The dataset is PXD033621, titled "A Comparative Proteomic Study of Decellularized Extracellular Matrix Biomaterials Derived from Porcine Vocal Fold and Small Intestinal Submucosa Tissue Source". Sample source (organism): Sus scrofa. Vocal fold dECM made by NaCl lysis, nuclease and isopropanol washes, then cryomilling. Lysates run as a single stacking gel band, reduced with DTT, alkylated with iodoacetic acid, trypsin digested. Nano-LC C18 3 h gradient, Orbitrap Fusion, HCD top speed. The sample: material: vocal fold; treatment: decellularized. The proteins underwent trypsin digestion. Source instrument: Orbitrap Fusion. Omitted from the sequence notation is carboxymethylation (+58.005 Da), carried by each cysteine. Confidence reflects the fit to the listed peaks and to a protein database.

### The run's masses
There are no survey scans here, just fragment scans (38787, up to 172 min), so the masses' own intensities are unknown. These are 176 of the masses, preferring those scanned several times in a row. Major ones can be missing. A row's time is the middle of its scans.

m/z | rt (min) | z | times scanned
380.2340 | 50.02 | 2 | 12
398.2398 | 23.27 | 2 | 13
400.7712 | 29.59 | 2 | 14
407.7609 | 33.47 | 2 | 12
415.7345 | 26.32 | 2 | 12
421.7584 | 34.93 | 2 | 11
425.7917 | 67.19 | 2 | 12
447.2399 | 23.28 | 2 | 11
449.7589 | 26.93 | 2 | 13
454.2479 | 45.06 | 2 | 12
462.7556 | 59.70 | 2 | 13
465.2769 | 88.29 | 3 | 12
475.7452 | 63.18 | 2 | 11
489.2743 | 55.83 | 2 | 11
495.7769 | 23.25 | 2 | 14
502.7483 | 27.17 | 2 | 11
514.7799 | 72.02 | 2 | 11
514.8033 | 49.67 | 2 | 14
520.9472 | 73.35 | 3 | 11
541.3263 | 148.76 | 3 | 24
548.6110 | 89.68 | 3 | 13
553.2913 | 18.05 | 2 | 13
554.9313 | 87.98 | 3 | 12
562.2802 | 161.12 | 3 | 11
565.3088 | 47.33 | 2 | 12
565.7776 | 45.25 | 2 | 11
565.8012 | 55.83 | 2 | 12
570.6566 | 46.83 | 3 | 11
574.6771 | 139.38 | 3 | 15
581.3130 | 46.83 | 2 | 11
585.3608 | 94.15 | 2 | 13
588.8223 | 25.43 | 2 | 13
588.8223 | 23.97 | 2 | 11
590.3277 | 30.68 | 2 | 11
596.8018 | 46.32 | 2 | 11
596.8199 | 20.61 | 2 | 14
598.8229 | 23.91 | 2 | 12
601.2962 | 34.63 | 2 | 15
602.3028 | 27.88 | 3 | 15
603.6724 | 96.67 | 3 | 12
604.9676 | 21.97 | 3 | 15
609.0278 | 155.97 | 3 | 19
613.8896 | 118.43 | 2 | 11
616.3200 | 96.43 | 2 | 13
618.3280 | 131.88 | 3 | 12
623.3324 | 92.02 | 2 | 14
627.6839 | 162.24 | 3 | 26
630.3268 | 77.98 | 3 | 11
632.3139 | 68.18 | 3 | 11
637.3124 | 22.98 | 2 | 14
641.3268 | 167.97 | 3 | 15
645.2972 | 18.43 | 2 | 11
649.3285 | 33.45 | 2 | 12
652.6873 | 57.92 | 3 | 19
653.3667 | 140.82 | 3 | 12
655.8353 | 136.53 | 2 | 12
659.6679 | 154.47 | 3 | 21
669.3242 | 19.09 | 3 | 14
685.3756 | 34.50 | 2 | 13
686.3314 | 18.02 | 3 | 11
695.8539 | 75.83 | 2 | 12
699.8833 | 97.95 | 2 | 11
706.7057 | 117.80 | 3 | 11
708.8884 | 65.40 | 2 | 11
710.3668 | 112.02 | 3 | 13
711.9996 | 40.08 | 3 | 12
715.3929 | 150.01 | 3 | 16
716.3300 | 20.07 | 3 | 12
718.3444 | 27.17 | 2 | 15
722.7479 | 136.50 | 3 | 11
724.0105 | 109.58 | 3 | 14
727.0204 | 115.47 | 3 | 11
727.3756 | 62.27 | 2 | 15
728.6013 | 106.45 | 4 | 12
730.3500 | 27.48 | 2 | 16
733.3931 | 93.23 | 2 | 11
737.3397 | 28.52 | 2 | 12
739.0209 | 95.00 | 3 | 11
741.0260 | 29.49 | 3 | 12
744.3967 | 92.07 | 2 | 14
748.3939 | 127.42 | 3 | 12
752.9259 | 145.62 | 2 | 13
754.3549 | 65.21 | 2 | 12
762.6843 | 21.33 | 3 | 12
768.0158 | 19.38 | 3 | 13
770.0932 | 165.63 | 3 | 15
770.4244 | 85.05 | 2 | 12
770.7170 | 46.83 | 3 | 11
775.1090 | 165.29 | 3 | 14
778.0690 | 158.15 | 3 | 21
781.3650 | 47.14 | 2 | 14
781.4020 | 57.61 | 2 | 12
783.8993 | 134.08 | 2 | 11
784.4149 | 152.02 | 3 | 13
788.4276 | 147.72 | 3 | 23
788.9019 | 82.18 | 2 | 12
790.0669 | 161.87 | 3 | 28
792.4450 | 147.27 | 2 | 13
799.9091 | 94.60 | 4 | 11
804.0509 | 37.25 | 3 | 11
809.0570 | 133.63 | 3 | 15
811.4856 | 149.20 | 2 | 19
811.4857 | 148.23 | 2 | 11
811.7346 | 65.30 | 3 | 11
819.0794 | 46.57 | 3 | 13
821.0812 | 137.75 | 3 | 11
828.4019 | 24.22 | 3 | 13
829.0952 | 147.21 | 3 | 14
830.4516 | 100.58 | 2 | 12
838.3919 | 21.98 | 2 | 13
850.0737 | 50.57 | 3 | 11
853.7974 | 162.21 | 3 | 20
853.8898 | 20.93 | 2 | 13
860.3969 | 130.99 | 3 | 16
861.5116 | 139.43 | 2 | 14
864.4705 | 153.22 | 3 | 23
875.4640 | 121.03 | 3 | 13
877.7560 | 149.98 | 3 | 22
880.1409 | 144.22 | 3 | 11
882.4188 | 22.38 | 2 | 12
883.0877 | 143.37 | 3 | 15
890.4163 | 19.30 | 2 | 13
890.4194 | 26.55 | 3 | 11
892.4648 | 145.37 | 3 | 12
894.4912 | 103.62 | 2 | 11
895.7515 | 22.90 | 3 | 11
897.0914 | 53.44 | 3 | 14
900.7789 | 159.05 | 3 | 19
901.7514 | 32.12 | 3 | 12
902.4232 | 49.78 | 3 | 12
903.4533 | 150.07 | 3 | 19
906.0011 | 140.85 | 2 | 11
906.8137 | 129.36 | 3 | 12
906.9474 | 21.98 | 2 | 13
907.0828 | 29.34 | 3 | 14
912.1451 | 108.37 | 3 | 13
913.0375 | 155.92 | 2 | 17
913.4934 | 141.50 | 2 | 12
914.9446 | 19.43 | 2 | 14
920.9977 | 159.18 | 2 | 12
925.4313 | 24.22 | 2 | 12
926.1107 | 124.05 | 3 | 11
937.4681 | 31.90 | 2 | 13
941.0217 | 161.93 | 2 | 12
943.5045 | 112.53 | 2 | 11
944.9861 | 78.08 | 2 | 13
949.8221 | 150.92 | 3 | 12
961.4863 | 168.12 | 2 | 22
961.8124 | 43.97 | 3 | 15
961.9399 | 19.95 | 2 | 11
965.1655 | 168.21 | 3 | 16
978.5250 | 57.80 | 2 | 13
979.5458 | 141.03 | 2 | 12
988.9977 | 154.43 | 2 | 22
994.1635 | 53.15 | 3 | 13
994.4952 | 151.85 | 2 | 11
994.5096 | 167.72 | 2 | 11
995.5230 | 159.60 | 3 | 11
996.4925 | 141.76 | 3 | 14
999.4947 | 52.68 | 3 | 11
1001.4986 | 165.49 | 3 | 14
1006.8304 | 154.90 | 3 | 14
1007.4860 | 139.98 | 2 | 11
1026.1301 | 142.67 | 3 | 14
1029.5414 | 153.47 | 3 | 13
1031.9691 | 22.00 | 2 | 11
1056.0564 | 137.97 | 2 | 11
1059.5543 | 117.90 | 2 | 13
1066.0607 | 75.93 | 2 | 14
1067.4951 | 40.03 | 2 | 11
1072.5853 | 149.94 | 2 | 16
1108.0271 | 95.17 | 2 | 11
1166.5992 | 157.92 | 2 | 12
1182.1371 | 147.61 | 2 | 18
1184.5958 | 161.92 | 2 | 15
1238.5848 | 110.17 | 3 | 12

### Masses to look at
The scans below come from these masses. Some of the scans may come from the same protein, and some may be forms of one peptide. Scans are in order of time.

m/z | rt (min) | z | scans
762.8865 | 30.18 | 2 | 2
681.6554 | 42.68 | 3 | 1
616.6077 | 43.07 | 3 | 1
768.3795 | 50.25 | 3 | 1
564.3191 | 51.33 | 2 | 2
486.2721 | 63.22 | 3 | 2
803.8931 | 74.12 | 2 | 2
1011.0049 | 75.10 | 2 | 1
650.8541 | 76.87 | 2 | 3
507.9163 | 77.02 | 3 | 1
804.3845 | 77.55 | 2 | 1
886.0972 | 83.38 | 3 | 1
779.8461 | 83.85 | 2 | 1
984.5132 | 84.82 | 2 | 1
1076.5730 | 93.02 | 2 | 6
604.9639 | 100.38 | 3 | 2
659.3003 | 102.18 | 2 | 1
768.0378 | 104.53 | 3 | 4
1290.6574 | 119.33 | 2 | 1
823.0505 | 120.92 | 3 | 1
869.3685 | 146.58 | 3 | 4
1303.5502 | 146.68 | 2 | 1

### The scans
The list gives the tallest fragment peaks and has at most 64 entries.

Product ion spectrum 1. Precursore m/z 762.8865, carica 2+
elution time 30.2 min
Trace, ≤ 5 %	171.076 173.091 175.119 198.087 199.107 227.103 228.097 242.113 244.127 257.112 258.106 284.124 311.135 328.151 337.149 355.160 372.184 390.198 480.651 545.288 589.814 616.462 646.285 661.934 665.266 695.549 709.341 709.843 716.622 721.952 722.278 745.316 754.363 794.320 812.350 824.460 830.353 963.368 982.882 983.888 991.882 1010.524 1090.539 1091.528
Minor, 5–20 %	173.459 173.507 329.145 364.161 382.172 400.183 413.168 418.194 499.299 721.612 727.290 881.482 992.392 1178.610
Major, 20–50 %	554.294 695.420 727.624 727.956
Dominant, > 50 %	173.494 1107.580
Call: ATSSAPEGEPVPQVR
Estimated probability: 0.99
Fragment annotation:
m/z 175.119: y1
m/z 499.299: y4
m/z 695.420: y6
m/z 824.460: y7
m/z 881.482: y8
m/z 1010.524: y9
m/z 1107.580: y10
m/z 554.294: y10++
m/z 1178.610: y11
m/z 589.814: y11++
m/z 173.091: b2
m/z 418.194: b5
m/z 830.353: b9
m/z 545.288: y10-H2O++
m/z 242.113: b3-H2O
m/z 329.145: b4-H2O
m/z 400.183: b5-H2O
m/z 812.350: b9-H2O
m/z 390.198: a5
m/z 199.107: internal PE-CO
m/z 227.103: internal PE
m/z 284.124: internal PEG
m/z 355.160: internal APEG
m/z 413.168: internal PEGE

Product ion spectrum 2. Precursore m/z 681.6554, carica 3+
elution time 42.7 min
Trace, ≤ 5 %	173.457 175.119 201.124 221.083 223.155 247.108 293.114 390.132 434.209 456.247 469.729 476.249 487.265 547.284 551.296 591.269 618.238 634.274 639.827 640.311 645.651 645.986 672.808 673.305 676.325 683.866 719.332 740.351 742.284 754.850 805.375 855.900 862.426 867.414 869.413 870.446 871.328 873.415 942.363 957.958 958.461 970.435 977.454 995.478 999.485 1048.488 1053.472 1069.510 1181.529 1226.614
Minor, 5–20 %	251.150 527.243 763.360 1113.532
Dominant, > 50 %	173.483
Call: GAPSGAHAAFQADVSEAETAR
Estimated probability: 0.99
Fragment annotation:
m/z 175.119: y1
m/z 476.249: y4
m/z 547.284: y5
m/z 676.325: y6
m/z 763.360: y7
m/z 862.426: y8
m/z 977.454: y9
m/z 1048.488: y10
m/z 957.958: y19++
m/z 867.414: b10
m/z 434.209: b10++
m/z 995.478: b11
m/z 1181.529: b13
m/z 591.269: b13++
m/z 958.461: y19++ isotope

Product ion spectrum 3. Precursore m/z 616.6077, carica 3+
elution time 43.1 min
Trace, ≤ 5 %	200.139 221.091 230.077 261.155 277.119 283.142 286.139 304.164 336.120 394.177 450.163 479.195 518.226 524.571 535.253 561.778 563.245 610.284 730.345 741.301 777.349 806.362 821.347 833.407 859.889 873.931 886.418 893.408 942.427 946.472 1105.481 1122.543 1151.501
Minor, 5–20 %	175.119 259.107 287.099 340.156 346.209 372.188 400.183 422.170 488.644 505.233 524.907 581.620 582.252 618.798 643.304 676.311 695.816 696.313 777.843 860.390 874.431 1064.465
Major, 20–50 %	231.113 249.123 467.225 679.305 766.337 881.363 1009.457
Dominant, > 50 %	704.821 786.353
Call: EFYGDNIKDSPDYER
Estimated probability: 0.99
Fragment annotation:
m/z 175.119: y1
m/z 304.164: y2
m/z 467.225: y3
m/z 582.252: y4
m/z 679.305: y5
m/z 340.156: y5++
m/z 766.337: y6
m/z 881.363: y7
m/z 1009.457: y8
m/z 505.233: y8++
m/z 1122.543: y9
m/z 561.778: y9++
m/z 618.798: y10++
m/z 676.311: y11++
m/z 704.821: y12++
m/z 786.353: y13++
m/z 524.571: y13+++
m/z 859.889: y14++
m/z 277.119: b2
m/z 610.284: y10-NH3++
m/z 695.816: y12-H2O++
m/z 696.313: y12-NH3++
m/z 777.349: y13-H2O++
m/z 777.843: y13-NH3++
m/z 259.107: b2-H2O
m/z 422.170: b3-H2O
m/z 479.195: b4-H2O
m/z 821.347: b7-H2O
m/z 1064.465: b9-H2O
m/z 1151.501: b10-H2O
m/z 249.123: a2
m/z 221.091: internal YG
m/z 230.077: internal DN
m/z 287.099: internal GDN
m/z 336.120: internal YGD
m/z 400.183: internal GDNI
m/z 450.163: internal YGDN
m/z 524.907: y13+++ isotope
m/z 860.390: y14++ isotope

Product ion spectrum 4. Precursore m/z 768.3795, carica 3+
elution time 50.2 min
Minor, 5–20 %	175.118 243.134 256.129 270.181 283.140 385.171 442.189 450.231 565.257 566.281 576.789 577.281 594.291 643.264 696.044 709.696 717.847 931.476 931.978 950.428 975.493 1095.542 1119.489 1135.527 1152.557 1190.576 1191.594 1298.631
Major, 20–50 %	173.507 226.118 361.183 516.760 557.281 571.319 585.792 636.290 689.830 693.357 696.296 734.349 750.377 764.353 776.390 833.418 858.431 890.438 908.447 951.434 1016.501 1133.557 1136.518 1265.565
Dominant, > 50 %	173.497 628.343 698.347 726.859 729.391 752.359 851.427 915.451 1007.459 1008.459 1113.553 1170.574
Call: TGPP[+15.9949]GP[+15.9949]GGVVGPQGPTGETGPIGER
Estimated probability: 0.45
Runners-up: TGP[+15.9949]P[+15.9949]GPGGVVGPQGPTGETGPIGER (prob. 0.25); anything else (prob. 0.30)
The fragments leave the site open.
Fragment annotation (best match):
m/z 175.118: y1
m/z 361.183: y3
m/z 571.319: y5
m/z 628.343: y6
m/z 729.391: y7
m/z 858.431: y8
m/z 915.451: y9
m/z 1016.501: y10
m/z 1113.553: y11
m/z 557.281: y11++
m/z 1170.574: y12
m/z 585.792: y12++
m/z 1298.631: y13
m/z 698.347: y14++
m/z 726.859: y15++
m/z 776.390: y16++
m/z 256.129: b3
m/z 752.359: b9
m/z 851.427: b10
m/z 908.447: b11
m/z 1133.557: b13
m/z 1190.576: b14
m/z 1095.542: y11-H2O
m/z 1152.557: y12-H2O
m/z 576.789: y12-H2O++
m/z 577.281: y12-NH3++
m/z 689.830: y14-NH3++
m/z 717.847: y15-H2O++
m/z 734.349: b9-H2O
m/z 833.418: b10-H2O
m/z 890.438: b11-H2O
m/z 226.118: internal PQ
m/z 283.140: internal GPQ
m/z 385.171: internal PTGE

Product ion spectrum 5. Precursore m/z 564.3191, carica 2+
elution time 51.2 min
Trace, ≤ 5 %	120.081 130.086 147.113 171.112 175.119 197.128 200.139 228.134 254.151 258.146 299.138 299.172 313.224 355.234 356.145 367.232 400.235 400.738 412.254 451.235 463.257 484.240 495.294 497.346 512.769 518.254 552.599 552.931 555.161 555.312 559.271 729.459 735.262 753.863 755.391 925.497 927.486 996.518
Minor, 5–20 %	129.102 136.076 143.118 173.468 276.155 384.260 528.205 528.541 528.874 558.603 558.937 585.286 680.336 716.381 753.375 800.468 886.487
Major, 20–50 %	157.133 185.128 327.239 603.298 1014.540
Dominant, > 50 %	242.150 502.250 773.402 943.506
Call: IAGLGLTPEEK
Estimated probability: 0.99
Fragment annotation:
m/z 147.113: y1
m/z 276.155: y2
m/z 502.250: y4
m/z 603.298: y5
m/z 716.381: y6
m/z 773.402: y7
m/z 886.487: y8
m/z 943.506: y9
m/z 1014.540: y10
m/z 185.128: b2
m/z 242.150: b3
m/z 355.234: b4
m/z 412.254: b5
m/z 129.102: y1-H2O
m/z 130.086: y1-NH3
m/z 258.146: y2-H2O
m/z 484.240: y4-H2O
m/z 585.286: y5-H2O
m/z 755.391: y7-H2O
m/z 925.497: y9-H2O
m/z 463.257: y9-H2O++
m/z 157.133: a2
m/z 327.239: a4
m/z 384.260: a5
m/z 555.312: precursor-H2O++
m/z 143.118: internal GL-CO
m/z 171.112: internal GL
m/z 228.134: internal GLG
m/z 299.172: internal AGLG
m/z 356.145: internal PEE

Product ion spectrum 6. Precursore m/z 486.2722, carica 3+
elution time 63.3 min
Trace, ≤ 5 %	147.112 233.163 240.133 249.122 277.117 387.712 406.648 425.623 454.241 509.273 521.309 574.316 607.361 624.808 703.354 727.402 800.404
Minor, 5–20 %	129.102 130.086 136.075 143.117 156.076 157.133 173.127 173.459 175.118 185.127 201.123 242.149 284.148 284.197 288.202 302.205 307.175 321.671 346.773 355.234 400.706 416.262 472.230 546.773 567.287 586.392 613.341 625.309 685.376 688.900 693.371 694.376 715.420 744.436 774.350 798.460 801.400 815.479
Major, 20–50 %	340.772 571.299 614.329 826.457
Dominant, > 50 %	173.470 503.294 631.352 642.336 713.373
Call: RWEVAALQSQLR
Estimated probability: 0.99
Fragment annotation:
m/z 175.118: y1
m/z 288.202: y2
m/z 416.262: y3
m/z 503.294: y4
m/z 631.352: y5
m/z 744.436: y6
m/z 815.479: y7
m/z 472.230: b3
m/z 571.299: b4
m/z 642.336: b5
m/z 321.671: b5++
m/z 713.373: b6
m/z 826.457: b7
m/z 613.341: y5-H2O
m/z 614.329: y5-NH3
m/z 307.175: y5-H2O++
m/z 625.309: b5-NH3
m/z 685.376: a6
m/z 798.460: a7
m/z 157.133: internal AL-CO
m/z 185.127: internal AL
m/z 242.149: internal LQ
m/z 355.234: internal VAAL

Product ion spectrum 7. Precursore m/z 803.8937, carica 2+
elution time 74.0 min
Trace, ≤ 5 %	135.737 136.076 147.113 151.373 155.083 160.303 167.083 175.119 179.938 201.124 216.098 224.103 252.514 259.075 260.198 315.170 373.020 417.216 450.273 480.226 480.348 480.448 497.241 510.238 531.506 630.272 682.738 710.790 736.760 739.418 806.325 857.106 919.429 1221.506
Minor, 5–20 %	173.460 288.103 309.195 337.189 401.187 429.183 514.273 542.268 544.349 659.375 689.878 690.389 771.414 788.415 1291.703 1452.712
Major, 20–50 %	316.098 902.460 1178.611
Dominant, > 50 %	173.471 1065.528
Call: GPCIIYNEDNGIIK
Estimated probability: 0.99
Fragment annotation:
m/z 147.113: y1
m/z 260.198: y2
m/z 544.349: y5
m/z 659.375: y6
m/z 788.415: y7
m/z 902.460: y8
m/z 1065.528: y9
m/z 1178.611: y10
m/z 1291.703: y11
m/z 1452.712: y12
m/z 155.083: b2
m/z 316.098: b3
m/z 429.183: b4
m/z 542.268: b5
m/z 288.103: a3
m/z 401.187: a4
m/z 514.273: a5
m/z 259.075: internal PC
m/z 136.076: Y immonium

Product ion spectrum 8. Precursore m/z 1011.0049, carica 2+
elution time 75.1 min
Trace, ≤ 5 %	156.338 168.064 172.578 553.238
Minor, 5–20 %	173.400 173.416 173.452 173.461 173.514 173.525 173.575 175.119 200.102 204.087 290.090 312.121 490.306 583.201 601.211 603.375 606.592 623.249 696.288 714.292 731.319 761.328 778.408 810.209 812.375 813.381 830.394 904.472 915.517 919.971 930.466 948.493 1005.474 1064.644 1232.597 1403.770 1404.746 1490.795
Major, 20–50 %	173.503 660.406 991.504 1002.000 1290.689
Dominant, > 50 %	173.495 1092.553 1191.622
Call: QAESDSLVVTSEDGITTIR
Estimated probability: 0.99
Fragment annotation:
m/z 175.119: y1
m/z 603.375: y5
m/z 660.406: y6
m/z 904.472: y8
m/z 991.504: y9
m/z 1092.553: y10
m/z 1191.622: y11
m/z 1290.689: y12
m/z 1403.770: y13
m/z 1490.795: y14
m/z 200.102: b2
m/z 731.319: b7
m/z 830.394: b8
m/z 312.121: b3-NH3
m/z 601.211: b6-NH3
m/z 714.292: b7-NH3
m/z 812.375: b8-H2O
m/z 1002.000: precursor-H2O++

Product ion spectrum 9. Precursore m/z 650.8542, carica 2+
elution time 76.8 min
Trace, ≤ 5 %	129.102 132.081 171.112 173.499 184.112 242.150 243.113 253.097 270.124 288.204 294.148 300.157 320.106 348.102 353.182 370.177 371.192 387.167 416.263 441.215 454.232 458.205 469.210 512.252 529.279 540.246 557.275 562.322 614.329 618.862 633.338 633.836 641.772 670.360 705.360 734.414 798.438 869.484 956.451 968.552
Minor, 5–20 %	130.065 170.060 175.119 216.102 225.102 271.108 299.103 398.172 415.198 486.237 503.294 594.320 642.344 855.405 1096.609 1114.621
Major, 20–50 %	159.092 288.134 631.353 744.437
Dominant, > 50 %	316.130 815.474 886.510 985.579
Compared with scan 6, this peptide measures about 156.10 Da lighter. Shared peaks include scan 6's y1, y2, y3, y4, y5, y6 and y7. Moved by the same mass: scan 6's b3 to 316.130 (b2 here), b4 to 415.198 (b3 here), b5 to 486.237 (b4 here), b6 to 557.275 (b5 here), b7 to 670.360 (b6 here).
Call: WEVAALQSQLR
Estimated probability: 0.99
Fragment annotation:
m/z 175.119: y1
m/z 288.204: y2
m/z 416.263: y3
m/z 503.294: y4
m/z 631.353: y5
m/z 744.437: y6
m/z 815.474: y7
m/z 886.510: y8
m/z 985.579: y9
m/z 1114.621: y10
m/z 316.130: b2
m/z 415.198: b3
m/z 486.237: b4
m/z 557.275: b5
m/z 670.360: b6
m/z 614.329: y5-NH3
m/z 869.484: y8-NH3
m/z 968.552: y9-NH3
m/z 1096.609: y10-H2O
m/z 288.134: a2
m/z 529.279: a5
m/z 642.344: precursor-NH3++
m/z 171.112: internal VA
m/z 242.150: internal LQ
m/z 300.157: internal EVA
m/z 371.192: internal EVAA
m/z 159.092: W immonium

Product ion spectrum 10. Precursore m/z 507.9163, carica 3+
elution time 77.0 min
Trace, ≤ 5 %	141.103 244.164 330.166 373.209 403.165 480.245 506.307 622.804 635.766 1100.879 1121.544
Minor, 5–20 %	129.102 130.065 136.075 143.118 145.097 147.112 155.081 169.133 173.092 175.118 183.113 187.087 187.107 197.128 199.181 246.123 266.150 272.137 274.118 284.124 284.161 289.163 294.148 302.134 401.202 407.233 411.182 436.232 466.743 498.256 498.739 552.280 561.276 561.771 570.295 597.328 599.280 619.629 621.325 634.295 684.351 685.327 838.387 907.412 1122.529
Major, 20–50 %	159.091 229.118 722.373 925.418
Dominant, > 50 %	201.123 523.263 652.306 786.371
Call: ATEVPVSWESFNR
Estimated probability: 0.99
Fragment annotation:
m/z 175.118: y1
m/z 289.163: y2
m/z 436.232: y3
m/z 523.263: y4
m/z 652.306: y5
m/z 838.387: y6
m/z 925.418: y7
m/z 1121.544: y9
m/z 561.276: y9++
m/z 173.092: b2
m/z 302.134: b3
m/z 401.202: b4
m/z 498.256: b5
m/z 597.328: b6
m/z 684.351: b7
m/z 272.137: y2-NH3
m/z 634.295: y5-H2O
m/z 411.182: y6-NH3++
m/z 907.412: y7-H2O
m/z 155.081: b2-H2O
m/z 284.124: b3-H2O
m/z 480.245: b5-H2O
m/z 145.097: a2
m/z 373.209: a4
m/z 169.133: internal VP-CO
m/z 187.107: internal VS
m/z 197.128: internal VP
m/z 201.123: internal EV-CO
m/z 229.118: internal EV
m/z 246.123: internal SW-CO
m/z 266.150: internal PVS-H2O
m/z 274.118: internal SW
m/z 284.161: internal PVS
m/z 330.166: internal TEV
m/z 403.165: internal SWE
m/z 599.280: internal PVSWE
m/z 159.091: W immonium

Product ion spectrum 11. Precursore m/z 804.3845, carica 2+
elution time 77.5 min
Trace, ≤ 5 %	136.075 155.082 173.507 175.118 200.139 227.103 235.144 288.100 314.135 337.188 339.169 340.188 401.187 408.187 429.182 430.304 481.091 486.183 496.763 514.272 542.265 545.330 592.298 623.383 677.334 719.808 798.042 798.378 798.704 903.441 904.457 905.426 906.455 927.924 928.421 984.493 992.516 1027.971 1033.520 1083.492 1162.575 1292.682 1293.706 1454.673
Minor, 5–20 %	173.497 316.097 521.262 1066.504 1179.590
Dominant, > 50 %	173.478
Relative to scan 7, the neutral mass is about 0.98 Da heavier. Shared peaks include scan 7's b2, b3, b4 and b5. Moved by the same mass: that scan's y5 to 545.330, y8 to 903.441, y9 to 1066.504, y10 to 1179.590, y11 to 1292.682.
Call: GPCIIYNEDN[+0.9840]GIIK
Estimated probability: 0.98
Fragment annotation:
m/z 430.304: y4
m/z 545.330: y5
m/z 903.441: y8
m/z 1066.504: y9
m/z 1179.590: y10
m/z 1292.682: y11
m/z 155.082: b2
m/z 316.097: b3
m/z 429.182: b4
m/z 542.265: b5
m/z 1162.575: y10-NH3
m/z 288.100: a3
m/z 401.187: a4
m/z 514.272: a5
m/z 136.075: Y immonium

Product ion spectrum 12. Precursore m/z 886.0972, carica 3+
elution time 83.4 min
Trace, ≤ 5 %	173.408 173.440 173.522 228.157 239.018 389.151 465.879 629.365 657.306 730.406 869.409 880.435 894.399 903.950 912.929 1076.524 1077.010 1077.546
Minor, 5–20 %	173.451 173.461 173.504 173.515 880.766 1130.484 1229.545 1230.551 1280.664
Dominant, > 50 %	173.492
Call: QNYVDLVSSLSASSCSQVTPAADKK
Estimated probability: 0.60
Runners-up: anything else (prob. 0.40)
Fragment annotation:
m/z 629.365: y6
m/z 730.406: y7
m/z 869.409: y17++
m/z 912.929: y18++
m/z 1076.524: y21++
m/z 389.151: b3-NH3
m/z 880.435: precursor-NH3+++
m/z 880.766: precursor-NH3+++ isotope

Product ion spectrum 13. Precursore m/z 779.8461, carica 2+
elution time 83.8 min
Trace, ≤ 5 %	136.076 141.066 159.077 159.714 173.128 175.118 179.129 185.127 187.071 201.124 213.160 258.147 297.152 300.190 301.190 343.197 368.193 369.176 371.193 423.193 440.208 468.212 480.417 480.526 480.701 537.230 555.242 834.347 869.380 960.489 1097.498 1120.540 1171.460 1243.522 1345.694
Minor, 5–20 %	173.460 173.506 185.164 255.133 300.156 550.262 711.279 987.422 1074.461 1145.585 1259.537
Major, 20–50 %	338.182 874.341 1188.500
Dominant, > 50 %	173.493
Call: N[+0.9840]ALANSLYCPDYR
Estimated probability: 0.95
Fragment annotation:
m/z 175.118: y1
m/z 338.182: y2
m/z 550.262: y4
m/z 711.279: y5
m/z 874.341: y6
m/z 987.422: y7
m/z 1074.461: y8
m/z 1188.500: y9
m/z 1259.537: y10
m/z 187.071: b2
m/z 300.156: b3
m/z 371.193: b4
m/z 468.212: b5-NH3
m/z 555.242: b6-NH3
m/z 159.077: a2
m/z 343.197: a4
m/z 173.128: internal SL-CO
m/z 185.127: internal AL
m/z 201.124: internal SL
m/z 136.076: Y immonium

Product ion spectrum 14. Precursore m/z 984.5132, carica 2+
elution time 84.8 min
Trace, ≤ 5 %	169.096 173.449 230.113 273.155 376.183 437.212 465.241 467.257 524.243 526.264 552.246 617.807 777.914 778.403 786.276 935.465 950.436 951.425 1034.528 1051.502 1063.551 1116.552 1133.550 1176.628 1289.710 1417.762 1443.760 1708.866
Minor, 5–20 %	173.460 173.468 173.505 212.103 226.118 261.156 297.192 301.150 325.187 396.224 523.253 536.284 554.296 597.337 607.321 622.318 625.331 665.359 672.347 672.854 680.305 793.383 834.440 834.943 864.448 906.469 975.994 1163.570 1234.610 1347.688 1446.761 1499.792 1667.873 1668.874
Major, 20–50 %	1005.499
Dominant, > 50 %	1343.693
Call: ASAAPAGVPLQPQDLEFTR
Estimated probability: 0.90
Fragment annotation:
m/z 665.359: y5
m/z 1005.499: y8
m/z 1133.550: y9
m/z 1343.693: y11
m/z 672.347: y11++
m/z 1499.792: y13
m/z 1667.873: y15
m/z 834.440: y15++
m/z 230.113: b3
m/z 301.150: b4
m/z 526.264: b7
m/z 625.331: b8
m/z 212.103: b3-H2O
m/z 607.321: b8-H2O
m/z 273.155: a4
m/z 597.337: a8
m/z 975.994: precursor-NH3++
m/z 169.096: internal AP
m/z 226.118: internal QP
m/z 325.187: internal PAGV
m/z 467.257: internal LQPQ
m/z 672.854: y11++ isotope
m/z 834.943: y15++ isotope
m/z 1668.874: y15 isotope

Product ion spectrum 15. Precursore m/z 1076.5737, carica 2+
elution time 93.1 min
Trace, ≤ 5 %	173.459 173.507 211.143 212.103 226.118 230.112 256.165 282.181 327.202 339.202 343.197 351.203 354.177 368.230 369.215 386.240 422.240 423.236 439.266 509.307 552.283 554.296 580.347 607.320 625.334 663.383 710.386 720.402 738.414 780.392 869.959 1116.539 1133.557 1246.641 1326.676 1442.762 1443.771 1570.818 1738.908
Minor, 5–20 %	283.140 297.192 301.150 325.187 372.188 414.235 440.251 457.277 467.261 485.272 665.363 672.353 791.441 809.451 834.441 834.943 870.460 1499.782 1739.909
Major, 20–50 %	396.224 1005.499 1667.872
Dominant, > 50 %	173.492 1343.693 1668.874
Against scan 14, this peptide measures about 184.12 Da heavier. Recurring here: scan 14's y5, y8, y9, y11, y11++, y13, y15 and y15++. Shifted by that mass: scan 14's b3 to 414.235 (b5 here), b4 to 485.272 (b6 here), b7 to 710.386 (b9 here), b8 to 809.451 (b10 here).
Call: ALASAAPAGVPLQPQDLEFTR
Estimated probability: 0.99
Fragment annotation:
m/z 423.236: y3
m/z 552.283: y4
m/z 665.363: y5
m/z 780.392: y6
m/z 1005.499: y8
m/z 1133.557: y9
m/z 1246.641: y10
m/z 1343.693: y11
m/z 672.353: y11++
m/z 1442.762: y12
m/z 1499.782: y13
m/z 1570.818: y14
m/z 1667.872: y15
m/z 834.441: y15++
m/z 1738.908: y16
m/z 869.959: y16++
m/z 256.165: b3
m/z 343.197: b4
m/z 414.235: b5
m/z 485.272: b6
m/z 710.386: b9
m/z 809.451: b10
m/z 1116.539: y9-NH3
m/z 1326.676: y11-NH3
m/z 325.187: b4-H2O
m/z 396.224: b5-H2O
m/z 467.261: b6-H2O
m/z 791.441: b10-H2O
m/z 386.240: a5
m/z 457.277: a6
m/z 211.143: internal PL
m/z 212.103: internal ASA-H2O
m/z 226.118: internal QP
m/z 230.112: internal ASA
m/z 301.150: internal ASAA
m/z 339.202: internal PLQ
m/z 354.177: internal QPQ
m/z 422.240: internal PAGVP
m/z 834.943: y15++ isotope
m/z 870.460: y16++ isotope
m/z 1443.771: y12 isotope
m/z 1668.874: y15 isotope
m/z 1739.909: y16 isotope

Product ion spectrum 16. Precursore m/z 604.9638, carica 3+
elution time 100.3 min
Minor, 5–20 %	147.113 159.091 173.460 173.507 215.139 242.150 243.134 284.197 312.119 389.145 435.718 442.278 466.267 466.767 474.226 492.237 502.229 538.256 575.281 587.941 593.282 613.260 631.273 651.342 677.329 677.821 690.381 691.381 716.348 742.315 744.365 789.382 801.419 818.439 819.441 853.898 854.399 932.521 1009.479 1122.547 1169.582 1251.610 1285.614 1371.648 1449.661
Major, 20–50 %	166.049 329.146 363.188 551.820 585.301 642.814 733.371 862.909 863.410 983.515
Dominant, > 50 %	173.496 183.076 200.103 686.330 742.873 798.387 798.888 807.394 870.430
Call: AQELSDWIHQLESEK
Estimated probability: 0.99
Fragment annotation:
m/z 147.113: y1
m/z 363.188: y3
m/z 733.371: y6
m/z 870.430: y7
m/z 435.718: y7++
m/z 983.515: y8
m/z 585.301: y9++
m/z 642.814: y10++
m/z 1371.648: y11
m/z 686.330: y11++
m/z 742.873: y12++
m/z 807.394: y13++
m/z 200.103: b2
m/z 329.146: b3
m/z 716.348: y6-NH3
m/z 677.329: y11-H2O++
m/z 677.821: y11-NH3++
m/z 798.387: y13-H2O++
m/z 862.909: y14-NH3++
m/z 183.076: b2-NH3
m/z 312.119: b3-NH3
m/z 215.139: internal EL-CO
m/z 242.150: internal QL
m/z 243.134: internal EL
m/z 389.145: internal SDW
m/z 502.229: internal LSDW
m/z 159.091: W immonium
m/z 798.888: y13-H2O++ isotope
m/z 863.410: y14-NH3++ isotope

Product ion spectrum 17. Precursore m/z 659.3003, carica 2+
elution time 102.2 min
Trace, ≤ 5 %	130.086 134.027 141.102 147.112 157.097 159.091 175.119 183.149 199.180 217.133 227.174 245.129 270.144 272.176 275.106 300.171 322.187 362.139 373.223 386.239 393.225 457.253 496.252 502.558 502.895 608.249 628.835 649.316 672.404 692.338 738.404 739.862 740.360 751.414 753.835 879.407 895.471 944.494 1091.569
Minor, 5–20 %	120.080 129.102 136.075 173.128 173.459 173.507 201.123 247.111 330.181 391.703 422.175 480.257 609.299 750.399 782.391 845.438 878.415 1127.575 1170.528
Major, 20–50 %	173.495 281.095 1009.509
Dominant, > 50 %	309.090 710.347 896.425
Call: FCIWTESAFR
Estimated probability: 0.99
Fragment annotation:
m/z 175.119: y1
m/z 322.187: y2
m/z 393.225: y3
m/z 480.257: y4
m/z 609.299: y5
m/z 710.347: y6
m/z 896.425: y7
m/z 1009.509: y8
m/z 1170.528: y9
m/z 309.090: b2
m/z 422.175: b3
m/z 608.249: b4
m/z 692.338: y6-H2O
m/z 878.415: y7-H2O
m/z 879.407: y7-NH3
m/z 496.252: y8-H2O++
m/z 281.095: a2
m/z 247.111: internal CI-CO
m/z 272.176: internal IW-CO
m/z 275.106: internal CI
m/z 300.171: internal IW
m/z 120.080: F immonium
m/z 159.091: W immonium

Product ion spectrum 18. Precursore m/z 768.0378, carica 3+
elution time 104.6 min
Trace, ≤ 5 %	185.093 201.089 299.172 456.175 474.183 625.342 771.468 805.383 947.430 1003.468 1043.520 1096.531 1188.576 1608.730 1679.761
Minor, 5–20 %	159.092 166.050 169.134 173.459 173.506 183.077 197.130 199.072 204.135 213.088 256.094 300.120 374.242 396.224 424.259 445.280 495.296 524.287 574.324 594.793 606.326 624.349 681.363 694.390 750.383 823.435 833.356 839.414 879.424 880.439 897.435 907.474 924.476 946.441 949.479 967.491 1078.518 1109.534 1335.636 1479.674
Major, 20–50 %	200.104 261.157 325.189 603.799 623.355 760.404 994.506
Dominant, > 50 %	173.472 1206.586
Call: AQPVQVAEGSEPDSFWEALGGK
Estimated probability: 0.99
Fragment annotation:
m/z 204.135: y2
m/z 261.157: y3
m/z 374.242: y4
m/z 445.280: y5
m/z 574.324: y6
m/z 760.404: y7
m/z 907.474: y8
m/z 994.506: y9
m/z 1109.534: y10
m/z 1206.586: y11
m/z 603.799: y11++
m/z 1335.636: y12
m/z 1479.674: y14
m/z 1608.730: y15
m/z 1679.761: y16
m/z 200.104: b2
m/z 396.224: b4
m/z 524.287: b5
m/z 623.355: b6
m/z 694.390: b7
m/z 823.435: b8
m/z 967.491: b10
m/z 1096.531: b11
m/z 1188.576: y11-H2O
m/z 594.793: y11-H2O++
m/z 183.077: b2-NH3
m/z 606.326: b6-NH3
m/z 949.479: b10-H2O
m/z 1078.518: b11-H2O
m/z 169.134: internal PV-CO
m/z 185.093: internal PD-CO
m/z 197.130: internal PV
m/z 201.089: internal AE
m/z 213.088: internal PD
m/z 299.172: internal QVA
m/z 300.120: internal PDS
m/z 325.189: internal QPV
m/z 424.259: internal PVQV
m/z 495.296: internal PVQVA
m/z 159.092: W immonium

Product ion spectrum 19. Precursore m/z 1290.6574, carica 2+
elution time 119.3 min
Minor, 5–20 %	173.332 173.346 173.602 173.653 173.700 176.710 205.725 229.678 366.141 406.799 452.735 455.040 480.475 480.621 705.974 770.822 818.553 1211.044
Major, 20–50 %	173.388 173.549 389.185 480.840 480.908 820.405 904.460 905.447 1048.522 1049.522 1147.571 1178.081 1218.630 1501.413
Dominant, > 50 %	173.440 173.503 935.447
Call: LLPQYLDQDLYAVIN[+0.9840]GGVEETTK
Estimated probability: 0.60
Runners-up: anything else (prob. 0.40)
Fragment annotation:
m/z 820.405: y8
m/z 935.447: y9
m/z 1048.522: y10
m/z 1147.571: y11
m/z 1218.630: y12
m/z 1049.522: y10 isotope

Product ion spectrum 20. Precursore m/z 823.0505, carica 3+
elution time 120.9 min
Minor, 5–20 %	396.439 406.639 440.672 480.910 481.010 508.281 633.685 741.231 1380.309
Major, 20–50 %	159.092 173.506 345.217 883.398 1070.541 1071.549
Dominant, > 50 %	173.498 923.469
Call: QWQPDVEWAEQFGGAVMYPTK
Estimated probability: 0.90
Fragment annotation:
m/z 345.217: y3
m/z 508.281: y4
m/z 923.469: y9
m/z 1070.541: y10
m/z 883.398: b7
m/z 159.092: W immonium
m/z 1071.549: y10 isotope

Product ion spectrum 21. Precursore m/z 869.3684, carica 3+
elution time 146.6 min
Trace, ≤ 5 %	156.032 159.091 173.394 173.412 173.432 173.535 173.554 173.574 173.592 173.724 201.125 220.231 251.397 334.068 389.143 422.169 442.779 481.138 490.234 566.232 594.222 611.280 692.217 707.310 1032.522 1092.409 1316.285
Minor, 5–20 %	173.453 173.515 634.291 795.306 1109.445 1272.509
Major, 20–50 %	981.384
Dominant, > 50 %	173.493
Call: GDCFILDLGNDIYQWCGSNSNR
Estimated probability: 0.90
Fragment annotation:
m/z 490.234: y4
m/z 634.291: y6
m/z 795.306: y7
m/z 981.384: y8
m/z 1109.445: y9
m/z 1272.509: y10
m/z 334.068: b3
m/z 481.138: b4
m/z 594.222: b5
m/z 707.310: b6
m/z 1092.409: y9-NH3
m/z 566.232: a5
m/z 159.091: W immonium

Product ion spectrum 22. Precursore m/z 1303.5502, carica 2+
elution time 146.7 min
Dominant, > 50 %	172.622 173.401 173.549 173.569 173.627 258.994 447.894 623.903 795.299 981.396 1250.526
Call: GDCFILDLGNDIYQWCGSNSNR
Estimated probability: 0.60
Runners-up: anything else (prob. 0.40)
Fragment annotation:
m/z 795.299: y7
m/z 981.396: y8

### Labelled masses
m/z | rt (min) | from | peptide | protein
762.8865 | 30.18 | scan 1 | ATSSAPEGEPVPQVR | AIFM1
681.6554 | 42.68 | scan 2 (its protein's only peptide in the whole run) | GAPSGAHAAFQADVSEAETAR | (3R)-3-hydroxyacyl-CoA dehydrogenase (A0A4X1UUA4) (rests on one peptide)
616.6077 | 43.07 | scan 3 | EFYGDNIKDSPDYER | Aldehyde dehydrogenase family 3 member A2 (A0A8D1AWL6)
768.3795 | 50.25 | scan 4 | TGPP[+15.9949]GP[+15.9949]GGVVGPQGPTGETGPIGER (only a guess) | a variant or close relative of Fibrillar collagen NC1 domain-containing protein (A0A8D1RWC2), if the peptide is right
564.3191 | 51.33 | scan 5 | IAGLGLTPEEK | AIFM1
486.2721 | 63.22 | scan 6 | RWEVAALQSQLR | Cytochrome b-c1 complex subunit 2, mitochondrial (A0A480ZC83)
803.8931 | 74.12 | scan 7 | GPCIIYNEDNGIIK | RPL4
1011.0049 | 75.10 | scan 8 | QAESDSLVVTSEDGITTIR | Enoyl-CoA delta isomerase 2 (A0A4X1SLN2)
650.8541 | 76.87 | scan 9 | WEVAALQSQLR | Cytochrome b-c1 complex subunit 2, mitochondrial (A0A480ZC83)
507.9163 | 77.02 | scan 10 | ATEVPVSWESFNR | GSN
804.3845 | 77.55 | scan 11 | GPCIIYNEDN[+0.9840]GIIK | RPL4
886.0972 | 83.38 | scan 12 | QNYVDLVSSLSASSCSQVTPAADKK (uncertain) | Enoyl-CoA delta isomerase 2 (A0A4X1SLN2), if the peptide is right
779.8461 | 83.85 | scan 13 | N[+0.9840]ALANSLYCPDYR | Cytochrome b-c1 complex subunit 2, mitochondrial (A0A480ZC83)
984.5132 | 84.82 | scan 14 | ASAAPAGVPLQPQDLEFTR | Cytochrome b-c1 complex subunit 2, mitochondrial (A0A480ZC83)
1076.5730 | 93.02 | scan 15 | ALASAAPAGVPLQPQDLEFTR | Cytochrome b-c1 complex subunit 2, mitochondrial (A0A480ZC83)
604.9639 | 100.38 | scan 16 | AQELSDWIHQLESEK | TNNT1
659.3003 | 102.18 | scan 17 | FCIWTESAFR | RPL4
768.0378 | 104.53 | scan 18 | AQPVQVAEGSEPDSFWEALGGK | GSN
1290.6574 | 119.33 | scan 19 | LLPQYLDQDLYAVIN[+0.9840]GGVEETTK (uncertain) | Aldehyde dehydrogenase family 3 member A2 (A0A8D1AWL6), if the peptide is right
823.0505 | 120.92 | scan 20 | QWQPDVEWAEQFGGAVMYPTK | NADH dehydrogenase [ubiquinone] iron-sulfur protein 2, mitochondrial (A0A480XQH6)
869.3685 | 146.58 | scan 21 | GDCFILDLGNDIYQWCGSNSNR | GSN
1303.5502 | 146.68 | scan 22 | GDCFILDLGNDIYQWCGSNSNR (uncertain) | GSN, if the peptide is right

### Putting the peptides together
- Scans 1 and 5: 2 peptides of Apoptosis-inducing factor 1, mitochondrial (AIFM1, A0A5G2QQE8). These scans cover residues 119-129 and 133-147 of its 633 residues.
- Scans 6, 9, 13, 14 and 15: 5 peptides of Cytochrome b-c1 complex subunit 2, mitochondrial (A0A480ZC83). These scans cover residues 25-45, 151-162 and 187-199 of its 456 residues.
- Scans 7, 11 and 17: 2 peptides of Large ribosomal subunit protein uL4 (RPL4, A0A8D0MVI8). These scans cover residues 228-241 and 271-280 of its 449 residues.
- Scans 10, 18 and 21: 3 peptides of Gelsolin (GSN, P20305). These scans cover residues 190-224 and 617-638 of its 772 residues. Scan 22 may belong here too.